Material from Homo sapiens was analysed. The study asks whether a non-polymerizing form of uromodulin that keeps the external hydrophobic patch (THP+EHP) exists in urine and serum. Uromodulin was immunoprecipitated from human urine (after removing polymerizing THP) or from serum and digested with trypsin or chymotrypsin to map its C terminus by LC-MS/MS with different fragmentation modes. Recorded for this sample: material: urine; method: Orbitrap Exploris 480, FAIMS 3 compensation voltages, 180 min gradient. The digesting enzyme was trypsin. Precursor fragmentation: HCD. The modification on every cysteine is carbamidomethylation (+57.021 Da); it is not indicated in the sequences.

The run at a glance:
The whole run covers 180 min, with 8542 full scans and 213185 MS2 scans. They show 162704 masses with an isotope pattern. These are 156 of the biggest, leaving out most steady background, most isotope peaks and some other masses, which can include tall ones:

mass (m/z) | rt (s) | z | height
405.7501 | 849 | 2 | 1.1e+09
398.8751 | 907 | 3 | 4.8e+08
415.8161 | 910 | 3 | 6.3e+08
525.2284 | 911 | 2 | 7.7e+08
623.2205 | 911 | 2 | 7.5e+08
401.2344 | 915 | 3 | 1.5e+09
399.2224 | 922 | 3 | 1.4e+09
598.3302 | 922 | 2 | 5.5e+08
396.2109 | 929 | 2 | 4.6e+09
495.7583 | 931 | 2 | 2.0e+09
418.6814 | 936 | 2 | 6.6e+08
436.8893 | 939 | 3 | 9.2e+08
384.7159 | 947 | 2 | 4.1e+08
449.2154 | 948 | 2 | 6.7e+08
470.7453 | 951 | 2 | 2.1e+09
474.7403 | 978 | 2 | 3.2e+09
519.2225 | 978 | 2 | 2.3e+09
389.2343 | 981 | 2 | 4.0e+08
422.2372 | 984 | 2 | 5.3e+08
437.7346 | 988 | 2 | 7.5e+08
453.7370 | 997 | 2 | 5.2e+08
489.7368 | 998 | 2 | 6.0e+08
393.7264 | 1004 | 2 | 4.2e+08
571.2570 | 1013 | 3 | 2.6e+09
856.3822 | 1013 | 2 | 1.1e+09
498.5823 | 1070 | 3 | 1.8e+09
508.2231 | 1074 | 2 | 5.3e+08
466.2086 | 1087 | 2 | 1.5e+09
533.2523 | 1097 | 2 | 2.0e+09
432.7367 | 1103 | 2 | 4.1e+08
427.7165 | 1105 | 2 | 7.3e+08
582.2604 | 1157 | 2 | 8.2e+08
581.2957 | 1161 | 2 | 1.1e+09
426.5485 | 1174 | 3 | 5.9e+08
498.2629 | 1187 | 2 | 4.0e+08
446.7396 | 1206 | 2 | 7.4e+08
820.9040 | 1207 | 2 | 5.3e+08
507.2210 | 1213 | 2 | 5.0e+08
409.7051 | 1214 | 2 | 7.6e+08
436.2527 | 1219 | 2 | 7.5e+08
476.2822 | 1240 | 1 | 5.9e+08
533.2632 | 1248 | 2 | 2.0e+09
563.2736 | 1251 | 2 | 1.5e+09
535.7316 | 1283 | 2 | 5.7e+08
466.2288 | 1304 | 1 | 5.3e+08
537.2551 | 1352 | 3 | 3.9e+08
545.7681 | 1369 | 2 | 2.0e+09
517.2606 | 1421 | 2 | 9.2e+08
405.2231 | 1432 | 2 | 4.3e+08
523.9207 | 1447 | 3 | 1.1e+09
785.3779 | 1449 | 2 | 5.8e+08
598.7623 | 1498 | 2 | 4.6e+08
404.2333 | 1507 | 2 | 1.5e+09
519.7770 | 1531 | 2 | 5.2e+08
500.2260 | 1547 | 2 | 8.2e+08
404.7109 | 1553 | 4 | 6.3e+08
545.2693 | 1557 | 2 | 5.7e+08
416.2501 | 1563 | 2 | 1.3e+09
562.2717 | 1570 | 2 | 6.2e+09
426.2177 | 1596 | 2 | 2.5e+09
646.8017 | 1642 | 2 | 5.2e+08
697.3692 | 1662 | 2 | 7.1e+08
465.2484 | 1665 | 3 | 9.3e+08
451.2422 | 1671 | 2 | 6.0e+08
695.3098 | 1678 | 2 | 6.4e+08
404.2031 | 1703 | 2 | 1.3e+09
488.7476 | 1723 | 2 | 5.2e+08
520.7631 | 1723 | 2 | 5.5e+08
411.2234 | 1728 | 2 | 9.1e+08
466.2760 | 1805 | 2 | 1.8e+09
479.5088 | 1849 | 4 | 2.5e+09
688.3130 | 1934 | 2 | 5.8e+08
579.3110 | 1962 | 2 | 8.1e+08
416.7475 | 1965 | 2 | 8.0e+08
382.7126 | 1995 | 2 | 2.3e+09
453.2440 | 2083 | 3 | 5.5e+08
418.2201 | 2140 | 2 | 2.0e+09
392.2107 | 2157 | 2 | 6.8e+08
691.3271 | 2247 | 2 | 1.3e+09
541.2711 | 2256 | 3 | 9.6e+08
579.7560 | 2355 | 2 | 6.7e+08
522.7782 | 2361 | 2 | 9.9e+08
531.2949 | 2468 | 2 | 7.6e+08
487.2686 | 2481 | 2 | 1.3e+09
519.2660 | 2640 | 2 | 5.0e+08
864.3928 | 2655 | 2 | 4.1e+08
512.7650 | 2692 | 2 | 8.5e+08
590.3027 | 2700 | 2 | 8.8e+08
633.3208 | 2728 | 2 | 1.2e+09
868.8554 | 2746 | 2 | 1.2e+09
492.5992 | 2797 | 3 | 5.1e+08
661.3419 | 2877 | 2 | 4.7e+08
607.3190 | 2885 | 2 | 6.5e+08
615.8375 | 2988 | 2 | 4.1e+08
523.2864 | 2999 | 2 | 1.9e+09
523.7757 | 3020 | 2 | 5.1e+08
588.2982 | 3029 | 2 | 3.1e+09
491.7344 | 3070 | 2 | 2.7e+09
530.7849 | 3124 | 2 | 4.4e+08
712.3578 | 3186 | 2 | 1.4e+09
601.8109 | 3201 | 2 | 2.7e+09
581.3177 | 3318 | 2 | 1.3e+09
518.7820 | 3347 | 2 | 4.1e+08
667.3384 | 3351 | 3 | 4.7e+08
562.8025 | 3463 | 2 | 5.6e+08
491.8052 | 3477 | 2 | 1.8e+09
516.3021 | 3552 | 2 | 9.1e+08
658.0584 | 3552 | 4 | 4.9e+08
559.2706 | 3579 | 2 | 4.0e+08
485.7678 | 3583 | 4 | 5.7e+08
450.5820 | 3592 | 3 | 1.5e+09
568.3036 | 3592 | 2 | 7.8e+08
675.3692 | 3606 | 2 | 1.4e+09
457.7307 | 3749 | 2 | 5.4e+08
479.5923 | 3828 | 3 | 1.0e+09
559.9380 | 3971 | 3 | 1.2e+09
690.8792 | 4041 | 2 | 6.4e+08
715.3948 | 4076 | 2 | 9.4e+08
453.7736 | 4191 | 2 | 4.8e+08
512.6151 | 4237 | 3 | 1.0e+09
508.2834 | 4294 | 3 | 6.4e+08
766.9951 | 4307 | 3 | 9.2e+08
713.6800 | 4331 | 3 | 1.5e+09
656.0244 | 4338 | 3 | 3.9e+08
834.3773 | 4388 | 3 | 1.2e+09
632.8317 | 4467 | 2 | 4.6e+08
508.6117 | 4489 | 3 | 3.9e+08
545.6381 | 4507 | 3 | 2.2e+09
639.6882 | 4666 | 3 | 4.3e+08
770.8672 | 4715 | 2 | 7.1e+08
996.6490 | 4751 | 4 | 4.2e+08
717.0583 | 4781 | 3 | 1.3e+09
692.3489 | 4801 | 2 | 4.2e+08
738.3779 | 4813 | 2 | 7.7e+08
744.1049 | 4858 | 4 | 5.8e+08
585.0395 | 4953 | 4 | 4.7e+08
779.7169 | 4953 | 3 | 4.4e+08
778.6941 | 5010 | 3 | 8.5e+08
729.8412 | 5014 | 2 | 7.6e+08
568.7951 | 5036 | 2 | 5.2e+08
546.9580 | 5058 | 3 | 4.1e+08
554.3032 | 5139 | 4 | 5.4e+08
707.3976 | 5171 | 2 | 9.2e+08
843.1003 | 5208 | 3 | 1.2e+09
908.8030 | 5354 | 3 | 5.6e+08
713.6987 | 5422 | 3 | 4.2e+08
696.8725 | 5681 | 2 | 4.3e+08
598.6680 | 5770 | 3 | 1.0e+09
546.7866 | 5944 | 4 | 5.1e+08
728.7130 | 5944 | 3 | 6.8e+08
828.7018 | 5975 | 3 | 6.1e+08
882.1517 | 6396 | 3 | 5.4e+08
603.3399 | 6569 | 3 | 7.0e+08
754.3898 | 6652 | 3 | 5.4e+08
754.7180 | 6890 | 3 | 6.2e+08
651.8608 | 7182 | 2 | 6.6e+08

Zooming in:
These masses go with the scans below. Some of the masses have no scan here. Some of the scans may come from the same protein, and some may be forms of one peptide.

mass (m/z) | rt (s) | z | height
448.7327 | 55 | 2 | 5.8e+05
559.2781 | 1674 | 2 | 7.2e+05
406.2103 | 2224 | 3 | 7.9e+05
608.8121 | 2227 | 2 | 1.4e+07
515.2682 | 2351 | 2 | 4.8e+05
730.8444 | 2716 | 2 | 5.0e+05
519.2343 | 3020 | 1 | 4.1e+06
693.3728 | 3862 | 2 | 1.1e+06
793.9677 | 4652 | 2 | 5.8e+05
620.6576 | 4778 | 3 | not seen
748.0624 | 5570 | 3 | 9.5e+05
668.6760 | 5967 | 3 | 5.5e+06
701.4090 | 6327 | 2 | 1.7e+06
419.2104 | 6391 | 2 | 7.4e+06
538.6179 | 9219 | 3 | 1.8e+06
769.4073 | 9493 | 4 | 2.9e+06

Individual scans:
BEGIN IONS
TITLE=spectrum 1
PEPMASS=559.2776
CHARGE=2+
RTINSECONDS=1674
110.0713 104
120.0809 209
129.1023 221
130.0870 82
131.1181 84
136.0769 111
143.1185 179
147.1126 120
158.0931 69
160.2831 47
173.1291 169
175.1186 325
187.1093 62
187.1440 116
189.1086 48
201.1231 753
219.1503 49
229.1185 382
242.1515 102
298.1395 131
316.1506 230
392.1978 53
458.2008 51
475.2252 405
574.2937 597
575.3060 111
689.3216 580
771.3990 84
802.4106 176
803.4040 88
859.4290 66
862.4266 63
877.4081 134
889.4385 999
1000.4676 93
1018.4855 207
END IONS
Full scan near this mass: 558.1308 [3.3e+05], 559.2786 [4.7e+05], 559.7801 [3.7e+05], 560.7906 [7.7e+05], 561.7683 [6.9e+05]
Fragment assignments:
175.1186 y1 +R
475.2252 y4 +GQD
574.2937 y5 +V
689.3216 y6 +D
802.4106 y7 +L
889.4385 y8 +S
1018.4855 y9 +E
229.1185 b2 +VE
316.1506 b3 +S
158.0931 y1-NH3
458.2008 y4-NH3
1000.4676 y9-H2O
298.1395 b3-H2O
201.1231 a2
Putative peptide: VESLDVGQDR
Certainty: secure, 99%
Protein: Collagen alpha-3(VI) chain (COL6A3, P12111)

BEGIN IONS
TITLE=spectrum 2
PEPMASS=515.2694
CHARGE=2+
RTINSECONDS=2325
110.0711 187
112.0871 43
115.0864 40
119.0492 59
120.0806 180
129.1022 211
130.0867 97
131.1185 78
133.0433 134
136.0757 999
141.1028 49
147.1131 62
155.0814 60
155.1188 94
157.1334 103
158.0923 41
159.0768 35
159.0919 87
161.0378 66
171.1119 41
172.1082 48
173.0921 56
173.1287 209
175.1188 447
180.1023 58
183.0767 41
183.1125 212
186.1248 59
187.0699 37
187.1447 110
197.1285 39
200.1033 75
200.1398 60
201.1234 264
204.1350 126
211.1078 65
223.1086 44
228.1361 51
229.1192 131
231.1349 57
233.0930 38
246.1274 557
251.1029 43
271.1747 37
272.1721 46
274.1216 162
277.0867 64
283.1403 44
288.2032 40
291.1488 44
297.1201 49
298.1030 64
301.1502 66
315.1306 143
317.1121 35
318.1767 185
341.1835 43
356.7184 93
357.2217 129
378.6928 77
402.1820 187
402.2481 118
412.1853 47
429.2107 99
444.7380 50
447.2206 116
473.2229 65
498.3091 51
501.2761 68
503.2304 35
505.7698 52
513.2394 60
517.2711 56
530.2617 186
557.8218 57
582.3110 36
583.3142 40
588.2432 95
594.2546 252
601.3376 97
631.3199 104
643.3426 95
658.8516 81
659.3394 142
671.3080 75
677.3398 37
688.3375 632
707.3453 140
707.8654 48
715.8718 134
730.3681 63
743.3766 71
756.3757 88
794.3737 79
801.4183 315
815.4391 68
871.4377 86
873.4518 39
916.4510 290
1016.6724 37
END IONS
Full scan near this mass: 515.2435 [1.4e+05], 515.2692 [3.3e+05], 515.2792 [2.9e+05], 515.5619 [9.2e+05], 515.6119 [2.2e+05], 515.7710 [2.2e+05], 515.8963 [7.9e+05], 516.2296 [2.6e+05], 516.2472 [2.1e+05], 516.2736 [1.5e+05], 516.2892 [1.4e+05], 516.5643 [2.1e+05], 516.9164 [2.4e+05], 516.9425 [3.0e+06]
Fragment assignments:
175.1188 y1 +R
288.2032 y2 +I
402.2481 y3 +N
517.2711 y4 +D
631.3199 y5 +N
688.3375 y6 +G
801.4183 y7 +I
916.4510 y8 +D
229.1192 b2 +LD
158.0923 y1-NH3
271.1747 y2-NH3
671.3080 y6-NH3
211.1078 b2-H2O
201.1234 a2
112.0871 Imm-R-NH3
Putative peptide: LDIGNDNIR
Certainty: secure, 99%
Protein: Collagen alpha-3(VI) chain (COL6A3, P12111)

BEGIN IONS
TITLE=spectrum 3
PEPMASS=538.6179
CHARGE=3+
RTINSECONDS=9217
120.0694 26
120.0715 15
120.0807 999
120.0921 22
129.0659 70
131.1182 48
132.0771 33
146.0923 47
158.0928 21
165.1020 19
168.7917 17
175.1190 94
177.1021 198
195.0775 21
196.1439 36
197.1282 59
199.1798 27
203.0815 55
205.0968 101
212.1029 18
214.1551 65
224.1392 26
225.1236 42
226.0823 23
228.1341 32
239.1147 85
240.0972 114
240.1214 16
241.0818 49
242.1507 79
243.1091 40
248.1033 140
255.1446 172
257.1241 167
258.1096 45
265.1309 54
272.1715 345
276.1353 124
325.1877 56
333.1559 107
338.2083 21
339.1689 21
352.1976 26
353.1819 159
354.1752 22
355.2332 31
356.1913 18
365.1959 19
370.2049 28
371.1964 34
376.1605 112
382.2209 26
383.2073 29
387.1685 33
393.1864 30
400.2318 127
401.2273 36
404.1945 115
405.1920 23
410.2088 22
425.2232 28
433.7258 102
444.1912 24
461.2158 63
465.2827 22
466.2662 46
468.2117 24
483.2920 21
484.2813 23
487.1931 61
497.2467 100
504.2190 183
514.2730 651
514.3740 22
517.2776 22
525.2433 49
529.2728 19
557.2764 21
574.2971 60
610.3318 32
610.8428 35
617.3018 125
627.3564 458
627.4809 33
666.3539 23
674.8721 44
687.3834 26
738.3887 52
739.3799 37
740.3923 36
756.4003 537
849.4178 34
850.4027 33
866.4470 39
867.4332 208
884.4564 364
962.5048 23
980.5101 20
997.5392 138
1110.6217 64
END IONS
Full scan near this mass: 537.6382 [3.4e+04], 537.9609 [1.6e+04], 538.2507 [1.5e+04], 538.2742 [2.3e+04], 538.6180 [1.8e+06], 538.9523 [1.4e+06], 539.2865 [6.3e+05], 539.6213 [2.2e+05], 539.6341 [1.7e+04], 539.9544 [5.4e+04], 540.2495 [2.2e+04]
Fragment assignments: no assignments
Putative peptide: no reliable match

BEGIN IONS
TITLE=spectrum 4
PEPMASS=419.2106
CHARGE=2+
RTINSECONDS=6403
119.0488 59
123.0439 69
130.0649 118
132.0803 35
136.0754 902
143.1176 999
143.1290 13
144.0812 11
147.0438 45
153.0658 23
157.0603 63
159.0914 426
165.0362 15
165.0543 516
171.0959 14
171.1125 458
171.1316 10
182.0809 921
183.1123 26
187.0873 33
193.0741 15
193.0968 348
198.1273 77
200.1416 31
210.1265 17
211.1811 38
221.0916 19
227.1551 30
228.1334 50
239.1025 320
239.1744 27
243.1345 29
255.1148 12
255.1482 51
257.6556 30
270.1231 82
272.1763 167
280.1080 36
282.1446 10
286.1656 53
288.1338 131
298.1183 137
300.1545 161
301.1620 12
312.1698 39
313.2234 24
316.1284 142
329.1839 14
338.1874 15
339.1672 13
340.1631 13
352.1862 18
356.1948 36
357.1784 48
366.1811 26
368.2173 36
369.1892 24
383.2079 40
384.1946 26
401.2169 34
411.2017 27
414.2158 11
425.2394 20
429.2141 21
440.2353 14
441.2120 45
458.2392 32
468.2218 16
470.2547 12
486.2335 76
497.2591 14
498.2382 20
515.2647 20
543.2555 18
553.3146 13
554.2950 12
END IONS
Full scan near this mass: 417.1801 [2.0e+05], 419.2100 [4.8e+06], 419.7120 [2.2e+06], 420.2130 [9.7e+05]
Fragment assignments:
182.0809 y1 +Y
239.1025 y2 +G
352.1862 y3 +I
171.1125 b2 +GL
300.1545 b3 +E
486.2335 b4 +W
221.0916 y2-H2O
282.1446 b3-H2O
468.2218 b4-H2O
143.1176 a2
458.2392 a4
243.1345 int. LE
288.1338 int. EW-CO
298.1183 int. EW-H2O
316.1284 int. EW
411.2017 int. LEW-H2O
429.2141 int. LEW
136.0754 Imm-Y
159.0914 Imm-W
Putative peptide: GLEWIGY
Certainty: probable, 90%
Protein: Immunoglobulin heavy variable 4-31 (IGHV4-31, P0DP07) (or a close relative)

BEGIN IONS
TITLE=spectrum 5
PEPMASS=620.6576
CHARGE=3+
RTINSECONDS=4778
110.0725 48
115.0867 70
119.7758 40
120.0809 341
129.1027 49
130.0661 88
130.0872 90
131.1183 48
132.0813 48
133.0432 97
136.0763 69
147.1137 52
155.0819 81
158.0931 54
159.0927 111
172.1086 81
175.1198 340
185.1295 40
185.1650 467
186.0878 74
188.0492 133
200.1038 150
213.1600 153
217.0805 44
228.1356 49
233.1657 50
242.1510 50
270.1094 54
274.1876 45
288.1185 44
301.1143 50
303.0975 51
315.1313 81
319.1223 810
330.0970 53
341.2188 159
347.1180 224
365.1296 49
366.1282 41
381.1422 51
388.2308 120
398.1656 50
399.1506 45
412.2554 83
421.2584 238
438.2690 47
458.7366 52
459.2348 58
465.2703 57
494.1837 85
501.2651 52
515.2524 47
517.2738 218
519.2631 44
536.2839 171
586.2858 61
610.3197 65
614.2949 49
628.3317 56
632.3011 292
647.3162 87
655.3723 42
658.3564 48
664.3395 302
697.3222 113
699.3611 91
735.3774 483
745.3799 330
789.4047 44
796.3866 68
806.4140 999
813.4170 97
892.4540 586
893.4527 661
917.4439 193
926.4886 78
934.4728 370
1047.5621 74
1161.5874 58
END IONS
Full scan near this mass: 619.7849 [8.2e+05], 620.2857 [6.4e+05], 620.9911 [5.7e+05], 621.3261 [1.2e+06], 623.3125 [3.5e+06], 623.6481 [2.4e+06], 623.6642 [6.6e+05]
Fragment assignments:
175.1198 y1 +R
274.1876 y2 +V
421.2584 y3 +F
536.2839 y4 +D
664.3395 y5 +Q
735.3774 y6 +A
806.4140 y7 +A
934.4728 y8 +Q
1047.5621 y9 +L
1161.5874 y10 +N
213.1600 b2 +LV
341.2188 b3 +Q
412.2554 b4 +A
628.3317 b6 +SE
699.3611 b7 +A
813.4170 b8 +N
926.4886 b9 +L
158.0931 y1-NH3
519.2631 y4-NH3
647.3162 y5-NH3
917.4439 y8-NH3
458.7366 y8-H2O^2+
459.2348 y8-NH3^2+
610.3197 b6-H2O
796.3866 b8-NH3
185.1650 a2
172.1086 int. QA-CO
186.0878 int. AN
200.1038 int. QA
217.0805 int. SE
228.1356 int. VQ
242.1510 int. LQ
270.1094 int. ASE-H2O
288.1185 int. ASE
315.1313 int. EAN
120.0809 Imm-F
Putative peptide: LVQASEANLQAAQDFVR
Certainty: secure, 99%
Protein: Inter-alpha-trypsin inhibitor heavy chain H1 (ITIH1, P19827)

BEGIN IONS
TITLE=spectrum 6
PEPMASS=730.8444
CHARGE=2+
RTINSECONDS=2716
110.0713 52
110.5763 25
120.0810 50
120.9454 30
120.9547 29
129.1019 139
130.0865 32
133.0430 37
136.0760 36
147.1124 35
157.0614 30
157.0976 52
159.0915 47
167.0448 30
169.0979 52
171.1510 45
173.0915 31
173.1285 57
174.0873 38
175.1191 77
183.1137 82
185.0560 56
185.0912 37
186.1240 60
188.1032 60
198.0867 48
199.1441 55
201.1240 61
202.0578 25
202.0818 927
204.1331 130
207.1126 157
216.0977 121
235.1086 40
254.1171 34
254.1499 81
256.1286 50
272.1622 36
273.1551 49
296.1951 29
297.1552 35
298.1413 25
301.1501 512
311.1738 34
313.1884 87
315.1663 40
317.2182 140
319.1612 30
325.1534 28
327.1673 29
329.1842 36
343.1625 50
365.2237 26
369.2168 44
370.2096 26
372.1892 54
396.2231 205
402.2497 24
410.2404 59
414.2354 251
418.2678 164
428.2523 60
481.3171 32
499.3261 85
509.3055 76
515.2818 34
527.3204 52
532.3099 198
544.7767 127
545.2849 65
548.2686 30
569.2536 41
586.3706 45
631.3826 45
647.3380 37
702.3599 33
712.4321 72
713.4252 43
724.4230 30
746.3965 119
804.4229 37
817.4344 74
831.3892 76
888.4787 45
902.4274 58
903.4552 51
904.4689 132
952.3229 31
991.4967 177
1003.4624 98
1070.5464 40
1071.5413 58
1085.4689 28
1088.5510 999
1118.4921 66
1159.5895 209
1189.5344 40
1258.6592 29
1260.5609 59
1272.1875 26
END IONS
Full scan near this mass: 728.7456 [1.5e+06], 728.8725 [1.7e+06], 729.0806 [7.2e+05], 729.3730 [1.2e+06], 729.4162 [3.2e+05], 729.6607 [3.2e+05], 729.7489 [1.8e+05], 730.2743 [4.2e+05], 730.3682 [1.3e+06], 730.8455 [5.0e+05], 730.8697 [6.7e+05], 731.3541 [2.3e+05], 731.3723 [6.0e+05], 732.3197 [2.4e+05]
Fragment assignments:
175.1191 y1 +R
569.2536 y4 +YCA
831.3892 y6 +VY
902.4274 y7 +A
1003.4624 y8 +T
1118.4921 y9 +D
1189.5344 y10 +A
1260.5609 y11 +A
201.1240 b2 +VT
272.1622 b3 +A
183.1137 b2-H2O
254.1499 b3-H2O
173.1285 a2
133.0430 Imm-C(cam)
136.0760 Imm-Y
Putative peptide: VTAADTAVYYCAR
Certainty: probable, 90%
Protein: Immunoglobulin heavy variable 4-31 (IGHV4-31, P0DP07) (or a close relative)

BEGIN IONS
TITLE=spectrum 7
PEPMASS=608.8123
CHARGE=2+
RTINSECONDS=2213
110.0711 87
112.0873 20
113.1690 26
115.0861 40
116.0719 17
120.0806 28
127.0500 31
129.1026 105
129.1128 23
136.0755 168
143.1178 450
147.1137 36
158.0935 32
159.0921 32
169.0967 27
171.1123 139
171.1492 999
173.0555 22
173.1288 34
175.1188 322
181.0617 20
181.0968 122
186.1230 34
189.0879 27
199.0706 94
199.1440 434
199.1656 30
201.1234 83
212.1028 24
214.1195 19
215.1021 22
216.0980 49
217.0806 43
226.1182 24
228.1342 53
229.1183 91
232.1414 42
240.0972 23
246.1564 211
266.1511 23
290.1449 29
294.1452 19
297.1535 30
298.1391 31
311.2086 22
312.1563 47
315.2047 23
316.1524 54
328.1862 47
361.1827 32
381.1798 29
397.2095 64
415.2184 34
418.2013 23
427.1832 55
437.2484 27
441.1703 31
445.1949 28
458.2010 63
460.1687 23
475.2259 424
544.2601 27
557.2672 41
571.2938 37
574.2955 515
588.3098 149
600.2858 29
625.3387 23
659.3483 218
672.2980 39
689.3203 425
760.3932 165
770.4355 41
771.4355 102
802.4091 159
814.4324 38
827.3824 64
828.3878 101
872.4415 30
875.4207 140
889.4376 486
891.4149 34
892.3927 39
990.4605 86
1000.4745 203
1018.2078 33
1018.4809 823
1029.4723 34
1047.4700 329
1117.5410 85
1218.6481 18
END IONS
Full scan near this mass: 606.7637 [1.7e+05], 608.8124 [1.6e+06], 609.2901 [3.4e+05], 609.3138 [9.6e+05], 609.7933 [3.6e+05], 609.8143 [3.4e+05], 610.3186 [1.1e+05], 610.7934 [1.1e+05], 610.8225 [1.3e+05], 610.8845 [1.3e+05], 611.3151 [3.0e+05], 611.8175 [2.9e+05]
Relative to scan 1, this peptide measures about 99.07 Da heavier. Recurring here: scan 1's y1, y4, y5, y6, y7, y8 and y9. Moved by the same mass: that scan's b2 to 328.1862 (b3 here), b3 to 415.2184 (b4 here).
Fragment assignments:
175.1188 y1 +R
290.1449 y2 +D
418.2013 y3 +Q
475.2259 y4 +G
574.2955 y5 +V
689.3203 y6 +D
802.4091 y7 +L
889.4376 y8 +S
1018.4809 y9 +E
1117.5410 y10 +V
199.1440 b2 +VV
328.1862 b3 +E
415.2184 b4 +S
158.0935 y1-NH3
458.2010 y4-NH3
557.2672 y5-NH3
672.2980 y6-NH3
1000.4745 y9-H2O
397.2095 b4-H2O
171.1492 a2
173.1288 int. SL-CO
189.0879 int. ES-CO
199.0706 int. ES-H2O
201.1234 int. SL
215.1021 int. DV
217.0806 int. ES
229.1183 int. VE
298.1391 int. VES-H2O
316.1524 int. VES
445.1949 int. ESLD
112.0873 Imm-R-NH3
129.1128 Imm-R
Putative peptide: VVESLDVGQDR
Certainty: secure, 99%
Protein: Collagen alpha-3(VI) chain (COL6A3, P12111)
Probable second peptide in the scan: GLGDDTALNDAR [z=2] - b2 171.1123, b3 228.1342, y2 246.1564, y3 361.1827, y5 588.3098, y6 659.3483, y7 760.3932, y8 875.4207, y10 1047.4700

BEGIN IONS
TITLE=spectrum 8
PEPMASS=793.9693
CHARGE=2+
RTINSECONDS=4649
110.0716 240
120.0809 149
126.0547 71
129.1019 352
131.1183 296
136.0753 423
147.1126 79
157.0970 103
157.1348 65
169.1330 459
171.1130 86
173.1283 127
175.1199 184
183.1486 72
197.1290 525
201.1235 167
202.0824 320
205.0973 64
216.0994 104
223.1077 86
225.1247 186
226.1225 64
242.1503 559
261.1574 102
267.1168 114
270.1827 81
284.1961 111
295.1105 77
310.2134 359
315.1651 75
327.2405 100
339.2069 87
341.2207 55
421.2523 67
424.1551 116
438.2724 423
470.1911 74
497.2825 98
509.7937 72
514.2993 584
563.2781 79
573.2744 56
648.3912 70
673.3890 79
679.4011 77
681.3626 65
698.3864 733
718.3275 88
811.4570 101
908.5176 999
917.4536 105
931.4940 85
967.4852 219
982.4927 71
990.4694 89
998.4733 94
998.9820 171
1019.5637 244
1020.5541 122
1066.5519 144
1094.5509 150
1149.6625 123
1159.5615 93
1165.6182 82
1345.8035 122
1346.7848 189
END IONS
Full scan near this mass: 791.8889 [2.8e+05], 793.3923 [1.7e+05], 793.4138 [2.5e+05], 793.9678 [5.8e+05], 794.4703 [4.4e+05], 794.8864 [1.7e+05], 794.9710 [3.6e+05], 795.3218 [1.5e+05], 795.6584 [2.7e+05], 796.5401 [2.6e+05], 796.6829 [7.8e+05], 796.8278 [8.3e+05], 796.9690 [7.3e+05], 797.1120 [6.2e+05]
Fragment assignments:
147.1126 y1 +K
261.1574 y3 +GG
514.2993 y6 +PGV
698.3864 y8 +PS
811.4570 y9 +L
908.5176 y10 +P
1149.6625 y12 +LQ
1345.8035 y14 +PV
673.3890 y14^2+
242.1503 b2 +LQ
339.2069 b3 +P
438.2724 b4 +V
679.4011 b6 +LQ
129.1019 y1-H2O
681.3626 y8-NH3
1019.5637 y11-NH3
509.7937 y11-H2O^2+
225.1247 b2-NH3
421.2523 b4-NH3
310.2134 int. PVL
341.2207 int. VLQ
Putative peptide: LQPVLQPLPSPGVGGK
Certainty: secure, 99%
Protein: Collagen alpha-3(VI) chain (COL6A3, P12111)

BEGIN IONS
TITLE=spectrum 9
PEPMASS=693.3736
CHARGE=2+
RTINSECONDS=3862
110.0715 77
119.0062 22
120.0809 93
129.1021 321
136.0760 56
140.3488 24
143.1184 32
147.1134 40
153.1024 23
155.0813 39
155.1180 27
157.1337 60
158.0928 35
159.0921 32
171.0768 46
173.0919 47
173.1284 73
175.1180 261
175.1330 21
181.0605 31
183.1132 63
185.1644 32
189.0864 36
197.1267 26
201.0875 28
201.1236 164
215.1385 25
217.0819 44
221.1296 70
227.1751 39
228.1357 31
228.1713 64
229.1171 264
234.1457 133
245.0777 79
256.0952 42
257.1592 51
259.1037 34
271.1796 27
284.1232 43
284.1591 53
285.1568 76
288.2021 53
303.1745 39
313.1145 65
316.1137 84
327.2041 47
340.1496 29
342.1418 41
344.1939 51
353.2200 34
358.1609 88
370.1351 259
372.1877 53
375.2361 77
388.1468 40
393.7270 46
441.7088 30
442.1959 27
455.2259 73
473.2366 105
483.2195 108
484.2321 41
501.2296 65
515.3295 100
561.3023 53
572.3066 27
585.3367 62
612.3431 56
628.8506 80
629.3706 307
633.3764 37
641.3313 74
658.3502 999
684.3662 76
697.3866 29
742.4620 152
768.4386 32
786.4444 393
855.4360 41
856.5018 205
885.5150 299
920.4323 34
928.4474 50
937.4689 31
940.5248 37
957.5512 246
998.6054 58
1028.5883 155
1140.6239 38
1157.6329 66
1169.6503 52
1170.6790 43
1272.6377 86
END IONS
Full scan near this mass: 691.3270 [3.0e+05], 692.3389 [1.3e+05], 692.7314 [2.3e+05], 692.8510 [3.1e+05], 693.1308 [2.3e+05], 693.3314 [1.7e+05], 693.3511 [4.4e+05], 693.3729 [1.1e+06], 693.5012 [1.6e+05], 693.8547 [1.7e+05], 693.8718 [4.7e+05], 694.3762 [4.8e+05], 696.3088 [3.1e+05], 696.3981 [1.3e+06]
Fragment assignments:
175.1180 y1 +R
288.2021 y2 +L
515.3295 y5 +GGL
629.3706 y6 +N
742.4620 y7 +L
856.5018 y8 +N
957.5512 y9 +T
1028.5883 y10 +A
1157.6329 y11 +E
1272.6377 y12 +D
229.1171 b2 +LD
358.1609 b3 +E
928.4474 b9
158.0928 y1-NH3
271.1796 y2-NH3
612.3431 y6-NH3
940.5248 y9-NH3
340.1496 b3-H2O
201.1236 a2
684.3662 parent-H2O^2+
228.1357 int. GGL
285.1568 int. LNG
316.1137 int. DEA
Putative peptide: LDEATNLNGGLLR
Certainty: secure, 99%
Protein: Inter-alpha-trypsin inhibitor heavy chain H1 (ITIH1, P19827)

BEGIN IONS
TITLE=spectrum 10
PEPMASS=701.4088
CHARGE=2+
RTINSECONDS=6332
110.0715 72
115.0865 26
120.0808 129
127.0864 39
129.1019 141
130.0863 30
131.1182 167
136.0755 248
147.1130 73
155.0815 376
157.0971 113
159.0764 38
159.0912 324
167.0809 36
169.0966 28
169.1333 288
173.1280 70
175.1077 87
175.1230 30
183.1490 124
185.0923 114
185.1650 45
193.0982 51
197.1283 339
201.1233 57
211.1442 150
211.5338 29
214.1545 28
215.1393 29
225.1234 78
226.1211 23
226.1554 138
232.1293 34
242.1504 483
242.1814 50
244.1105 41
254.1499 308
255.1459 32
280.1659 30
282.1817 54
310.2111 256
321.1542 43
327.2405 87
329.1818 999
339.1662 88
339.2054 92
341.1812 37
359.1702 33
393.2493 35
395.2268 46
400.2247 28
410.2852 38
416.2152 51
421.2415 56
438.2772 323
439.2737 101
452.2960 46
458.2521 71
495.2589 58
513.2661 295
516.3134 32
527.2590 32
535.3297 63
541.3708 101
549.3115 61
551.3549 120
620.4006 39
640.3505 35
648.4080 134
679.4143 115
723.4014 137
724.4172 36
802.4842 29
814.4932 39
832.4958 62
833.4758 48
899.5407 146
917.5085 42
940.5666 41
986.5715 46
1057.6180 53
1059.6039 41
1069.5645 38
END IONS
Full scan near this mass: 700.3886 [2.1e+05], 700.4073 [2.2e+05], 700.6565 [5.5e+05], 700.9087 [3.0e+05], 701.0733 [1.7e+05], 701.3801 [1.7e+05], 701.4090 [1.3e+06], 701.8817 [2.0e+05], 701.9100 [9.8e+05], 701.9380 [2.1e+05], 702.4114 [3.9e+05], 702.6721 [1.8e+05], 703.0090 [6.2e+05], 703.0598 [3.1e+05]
Relative to scan 8, the neutral mass is about 185.12 Da lighter. The peaks in common include scan 8's b2, b3 and b6. Moved by the same mass: scan 8's y6 to 329.1818 (y4 here), y8 to 513.2661 (y6 here), y10 to 723.4014 (y8 here).
Fragment assignments:
175.1077 y2 +VG
232.1293 y3 +G
329.1818 y4 +P
416.2152 y5 +S
513.2661 y6 +P
723.4014 y8 +PL
242.1504 b2 +LQ
339.2054 b3 +P
551.3549 b5 +VL
679.4143 b6 +Q
157.0971 y2-H2O
495.2589 y6-H2O
225.1234 b2-NH3
421.2415 b4-NH3
214.1545 a2
254.1499 int. PGV
310.2111 int. PVL
339.1662 int. PSPG
341.1812 int. SPGV
395.2268 int. PLPS
648.4080 int. PVLQPL
Putative peptide: LQPVLQPLPSPGVG
Certainty: secure, 99%
Protein: Collagen alpha-3(VI) chain (COL6A3, P12111)

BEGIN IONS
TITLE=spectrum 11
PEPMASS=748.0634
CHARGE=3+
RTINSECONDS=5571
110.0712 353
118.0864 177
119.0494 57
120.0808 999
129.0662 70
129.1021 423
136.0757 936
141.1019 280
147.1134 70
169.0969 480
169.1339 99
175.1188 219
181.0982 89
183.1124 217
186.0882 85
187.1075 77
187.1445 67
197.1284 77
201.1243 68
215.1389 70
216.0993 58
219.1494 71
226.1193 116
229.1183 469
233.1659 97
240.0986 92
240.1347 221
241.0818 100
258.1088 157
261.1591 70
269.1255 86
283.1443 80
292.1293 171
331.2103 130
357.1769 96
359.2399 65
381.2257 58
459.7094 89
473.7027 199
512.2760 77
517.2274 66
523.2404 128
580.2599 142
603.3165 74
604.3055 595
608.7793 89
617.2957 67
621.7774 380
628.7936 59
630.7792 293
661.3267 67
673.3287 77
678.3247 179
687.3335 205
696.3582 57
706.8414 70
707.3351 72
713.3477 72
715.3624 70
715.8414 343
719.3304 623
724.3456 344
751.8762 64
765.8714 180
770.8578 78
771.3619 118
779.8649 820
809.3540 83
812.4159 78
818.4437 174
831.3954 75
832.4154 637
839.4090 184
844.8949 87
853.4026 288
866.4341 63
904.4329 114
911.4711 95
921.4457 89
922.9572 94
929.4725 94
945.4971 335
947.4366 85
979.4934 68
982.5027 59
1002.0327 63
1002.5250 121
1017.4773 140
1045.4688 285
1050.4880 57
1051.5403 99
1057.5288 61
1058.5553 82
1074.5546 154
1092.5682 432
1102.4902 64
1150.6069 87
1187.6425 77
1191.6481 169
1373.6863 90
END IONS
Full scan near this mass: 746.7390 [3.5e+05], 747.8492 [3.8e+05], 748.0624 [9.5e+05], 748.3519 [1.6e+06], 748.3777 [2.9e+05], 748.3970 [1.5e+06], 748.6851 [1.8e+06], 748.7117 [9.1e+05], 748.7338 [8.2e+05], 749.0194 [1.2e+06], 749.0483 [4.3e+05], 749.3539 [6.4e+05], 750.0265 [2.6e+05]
Fragment assignments:
175.1188 y1 +R
331.2103 y3 +GV
604.3055 y6 +GSE
719.3304 y7 +D
832.4154 y8 +L
945.4971 y9 +L
1092.5682 y10 +F
1191.6481 y11 +V
1002.0327 y19^2+
169.0969 b2 +AP
240.1347 b3 +A
1051.5403 b11
1150.6069 b12 +V
1074.5546 y10-H2O
141.1019 a2
120.0808 Imm-F
Putative peptide: APAPVSGEKDVVFLLDGSEGVR
Certainty: probable, 90%
Protein: Collagen alpha-3(VI) chain (COL6A3, P12111)

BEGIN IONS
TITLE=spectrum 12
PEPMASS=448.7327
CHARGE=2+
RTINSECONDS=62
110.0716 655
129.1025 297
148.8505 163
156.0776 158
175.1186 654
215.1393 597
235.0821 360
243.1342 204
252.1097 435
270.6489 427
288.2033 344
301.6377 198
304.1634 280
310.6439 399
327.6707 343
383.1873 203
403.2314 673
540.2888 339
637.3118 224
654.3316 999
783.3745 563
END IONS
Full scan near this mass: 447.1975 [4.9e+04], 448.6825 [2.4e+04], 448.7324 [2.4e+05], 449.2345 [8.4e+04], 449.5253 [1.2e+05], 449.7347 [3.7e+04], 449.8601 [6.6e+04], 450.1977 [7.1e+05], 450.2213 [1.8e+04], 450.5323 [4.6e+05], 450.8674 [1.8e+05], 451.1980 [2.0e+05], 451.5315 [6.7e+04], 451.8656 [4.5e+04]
Fragment assignments:
175.1186 y1 +R
304.1634 y2 +E
403.2314 y3 +V
540.2888 y4 +H
270.6489 y4^2+
654.3316 y5 +N
327.6707 y5^2+
783.3745 y6 +E
243.1342 b2 +LE
637.3118 y5-NH3
383.1873 y6-H2O^2+
215.1393 a2
252.1097 int. NH
110.0716 Imm-H
Putative peptide: LENHVER
Certainty: secure, 99%
Protein: Inter-alpha-trypsin inhibitor heavy chain H1 (ITIH1, P19827)

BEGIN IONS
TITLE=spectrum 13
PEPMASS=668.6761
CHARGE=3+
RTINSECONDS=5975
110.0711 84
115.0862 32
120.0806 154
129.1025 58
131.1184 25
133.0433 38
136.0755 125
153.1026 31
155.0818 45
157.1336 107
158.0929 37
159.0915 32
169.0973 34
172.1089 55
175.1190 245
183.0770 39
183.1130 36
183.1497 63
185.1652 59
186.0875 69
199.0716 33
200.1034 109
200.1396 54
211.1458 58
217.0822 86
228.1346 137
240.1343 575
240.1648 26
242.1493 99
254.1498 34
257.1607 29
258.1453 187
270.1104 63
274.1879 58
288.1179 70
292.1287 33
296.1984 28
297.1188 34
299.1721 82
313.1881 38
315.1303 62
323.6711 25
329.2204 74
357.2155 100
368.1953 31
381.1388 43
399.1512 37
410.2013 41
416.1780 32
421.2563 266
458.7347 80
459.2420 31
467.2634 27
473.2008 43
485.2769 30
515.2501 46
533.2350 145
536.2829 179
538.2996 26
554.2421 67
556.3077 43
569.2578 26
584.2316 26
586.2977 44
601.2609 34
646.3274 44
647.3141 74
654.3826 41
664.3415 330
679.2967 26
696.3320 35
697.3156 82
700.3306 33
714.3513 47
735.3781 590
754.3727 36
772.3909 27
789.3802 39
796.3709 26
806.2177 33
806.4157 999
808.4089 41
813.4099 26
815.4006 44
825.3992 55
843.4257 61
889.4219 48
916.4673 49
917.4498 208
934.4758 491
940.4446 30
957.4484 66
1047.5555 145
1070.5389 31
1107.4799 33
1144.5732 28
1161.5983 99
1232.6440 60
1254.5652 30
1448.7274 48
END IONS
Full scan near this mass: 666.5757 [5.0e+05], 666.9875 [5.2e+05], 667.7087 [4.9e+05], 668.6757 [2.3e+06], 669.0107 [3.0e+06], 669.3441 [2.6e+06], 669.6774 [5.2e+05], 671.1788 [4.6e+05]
Relative to scan 5, this peptide measures about 144.06 Da heavier. Shared peaks include scan 5's y3, y4, y5, y6, y7, y8, y9 and y10. Moved by the same mass: scan 5's b2 to 357.2155 (b4 here), b3 to 485.2769 (b5 here), b4 to 556.3077 (b6 here), b6 to 772.3909 (b8 here), b7 to 843.4257 (b9 here).
Fragment assignments:
175.1190 y1 +R
274.1879 y2 +V
421.2563 y3 +F
536.2829 y4 +D
664.3415 y5 +Q
735.3781 y6 +A
368.1953 y6^2+
806.4157 y7 +A
934.4758 y8 +Q
1047.5555 y9 +L
1161.5983 y10 +N
1232.6440 y11 +A
1448.7274 y13 +SE
258.1453 b3 +GSL
357.2155 b4 +V
485.2769 b5 +Q
556.3077 b6 +A
772.3909 b8 +SE
843.4257 b9 +A
957.4484 b10 +N
1070.5389 b11 +L
158.0929 y1-NH3
257.1607 y2-NH3
646.3274 y5-H2O
647.3141 y5-NH3
323.6711 y5-H2O^2+
789.3802 y7-NH3
916.4673 y8-H2O
917.4498 y8-NH3
458.7347 y8-H2O^2+
1144.5732 y10-NH3
815.4006 y15-H2O^2+
240.1343 b3-H2O
467.2634 b5-H2O
538.2996 b6-H2O
754.3727 b8-H2O
825.3992 b9-H2O
940.4446 b10-NH3
329.2204 a4
172.1089 int. QA-CO
186.0875 int. AN
199.0716 int. SE-H2O
200.1034 int. QA
200.1396 int. VQ-CO
217.0822 int. SE
228.1346 int. VQ
242.1493 int. LQ
270.1104 int. ASE-H2O
288.1179 int. ASE
297.1188 int. EAN-H2O
299.1721 int. VQA
313.1881 int. LQA
315.1303 int. EAN
416.1780 int. QASE
120.0806 Imm-F
Putative peptide: GSLVQASEANLQAAQDFVR
Certainty: secure, 99%
Protein: Inter-alpha-trypsin inhibitor heavy chain H1 (ITIH1, P19827)

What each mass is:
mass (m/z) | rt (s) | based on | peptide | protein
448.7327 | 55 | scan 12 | LENHVER | ITIH1
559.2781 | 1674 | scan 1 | VESLDVGQDR | COL6A3
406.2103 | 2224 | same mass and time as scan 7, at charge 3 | VVESLDVGQDR | COL6A3
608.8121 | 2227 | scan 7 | VVESLDVGQDR | COL6A3
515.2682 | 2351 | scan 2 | LDIGNDNIR | COL6A3
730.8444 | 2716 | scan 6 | VTAADTAVYYCAR | IGHV4-31 (or a close relative)
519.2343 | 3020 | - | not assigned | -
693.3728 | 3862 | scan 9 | LDEATNLNGGLLR | ITIH1
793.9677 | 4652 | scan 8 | LQPVLQPLPSPGVGGK | COL6A3
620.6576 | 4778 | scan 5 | LVQASEANLQAAQDFVR | ITIH1
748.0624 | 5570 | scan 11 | APAPVSGEKDVVFLLDGSEGVR | COL6A3
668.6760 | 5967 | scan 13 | GSLVQASEANLQAAQDFVR | ITIH1
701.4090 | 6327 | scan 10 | LQPVLQPLPSPGVG | COL6A3
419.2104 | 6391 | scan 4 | GLEWIGY | IGHV4-31 (or a close relative)
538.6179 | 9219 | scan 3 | not assigned | -
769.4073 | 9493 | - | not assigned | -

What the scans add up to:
- Scans 1, 2, 7, 8, 10 and 11: 6 peptides of Collagen alpha-3(VI) chain (COL6A3, P12111). These scans cover residues 669-677, 1020-1041, 1054-1064 and 1216-1231 of its 3177 residues.
- Scans 4 and 6: 2 peptides of Immunoglobulin heavy variable 4-31 (IGHV4-31, P0DP07). These scans cover residues 65-71 and 106-118 of its 118 residues. Each could also come from a close relative.
- Scans 5, 9, 12 and 13: 4 peptides of Inter-alpha-trypsin inhibitor heavy chain H1 (ITIH1, P19827). These scans cover residues 342-360, 364-376 and 558-564 of its 911 residues.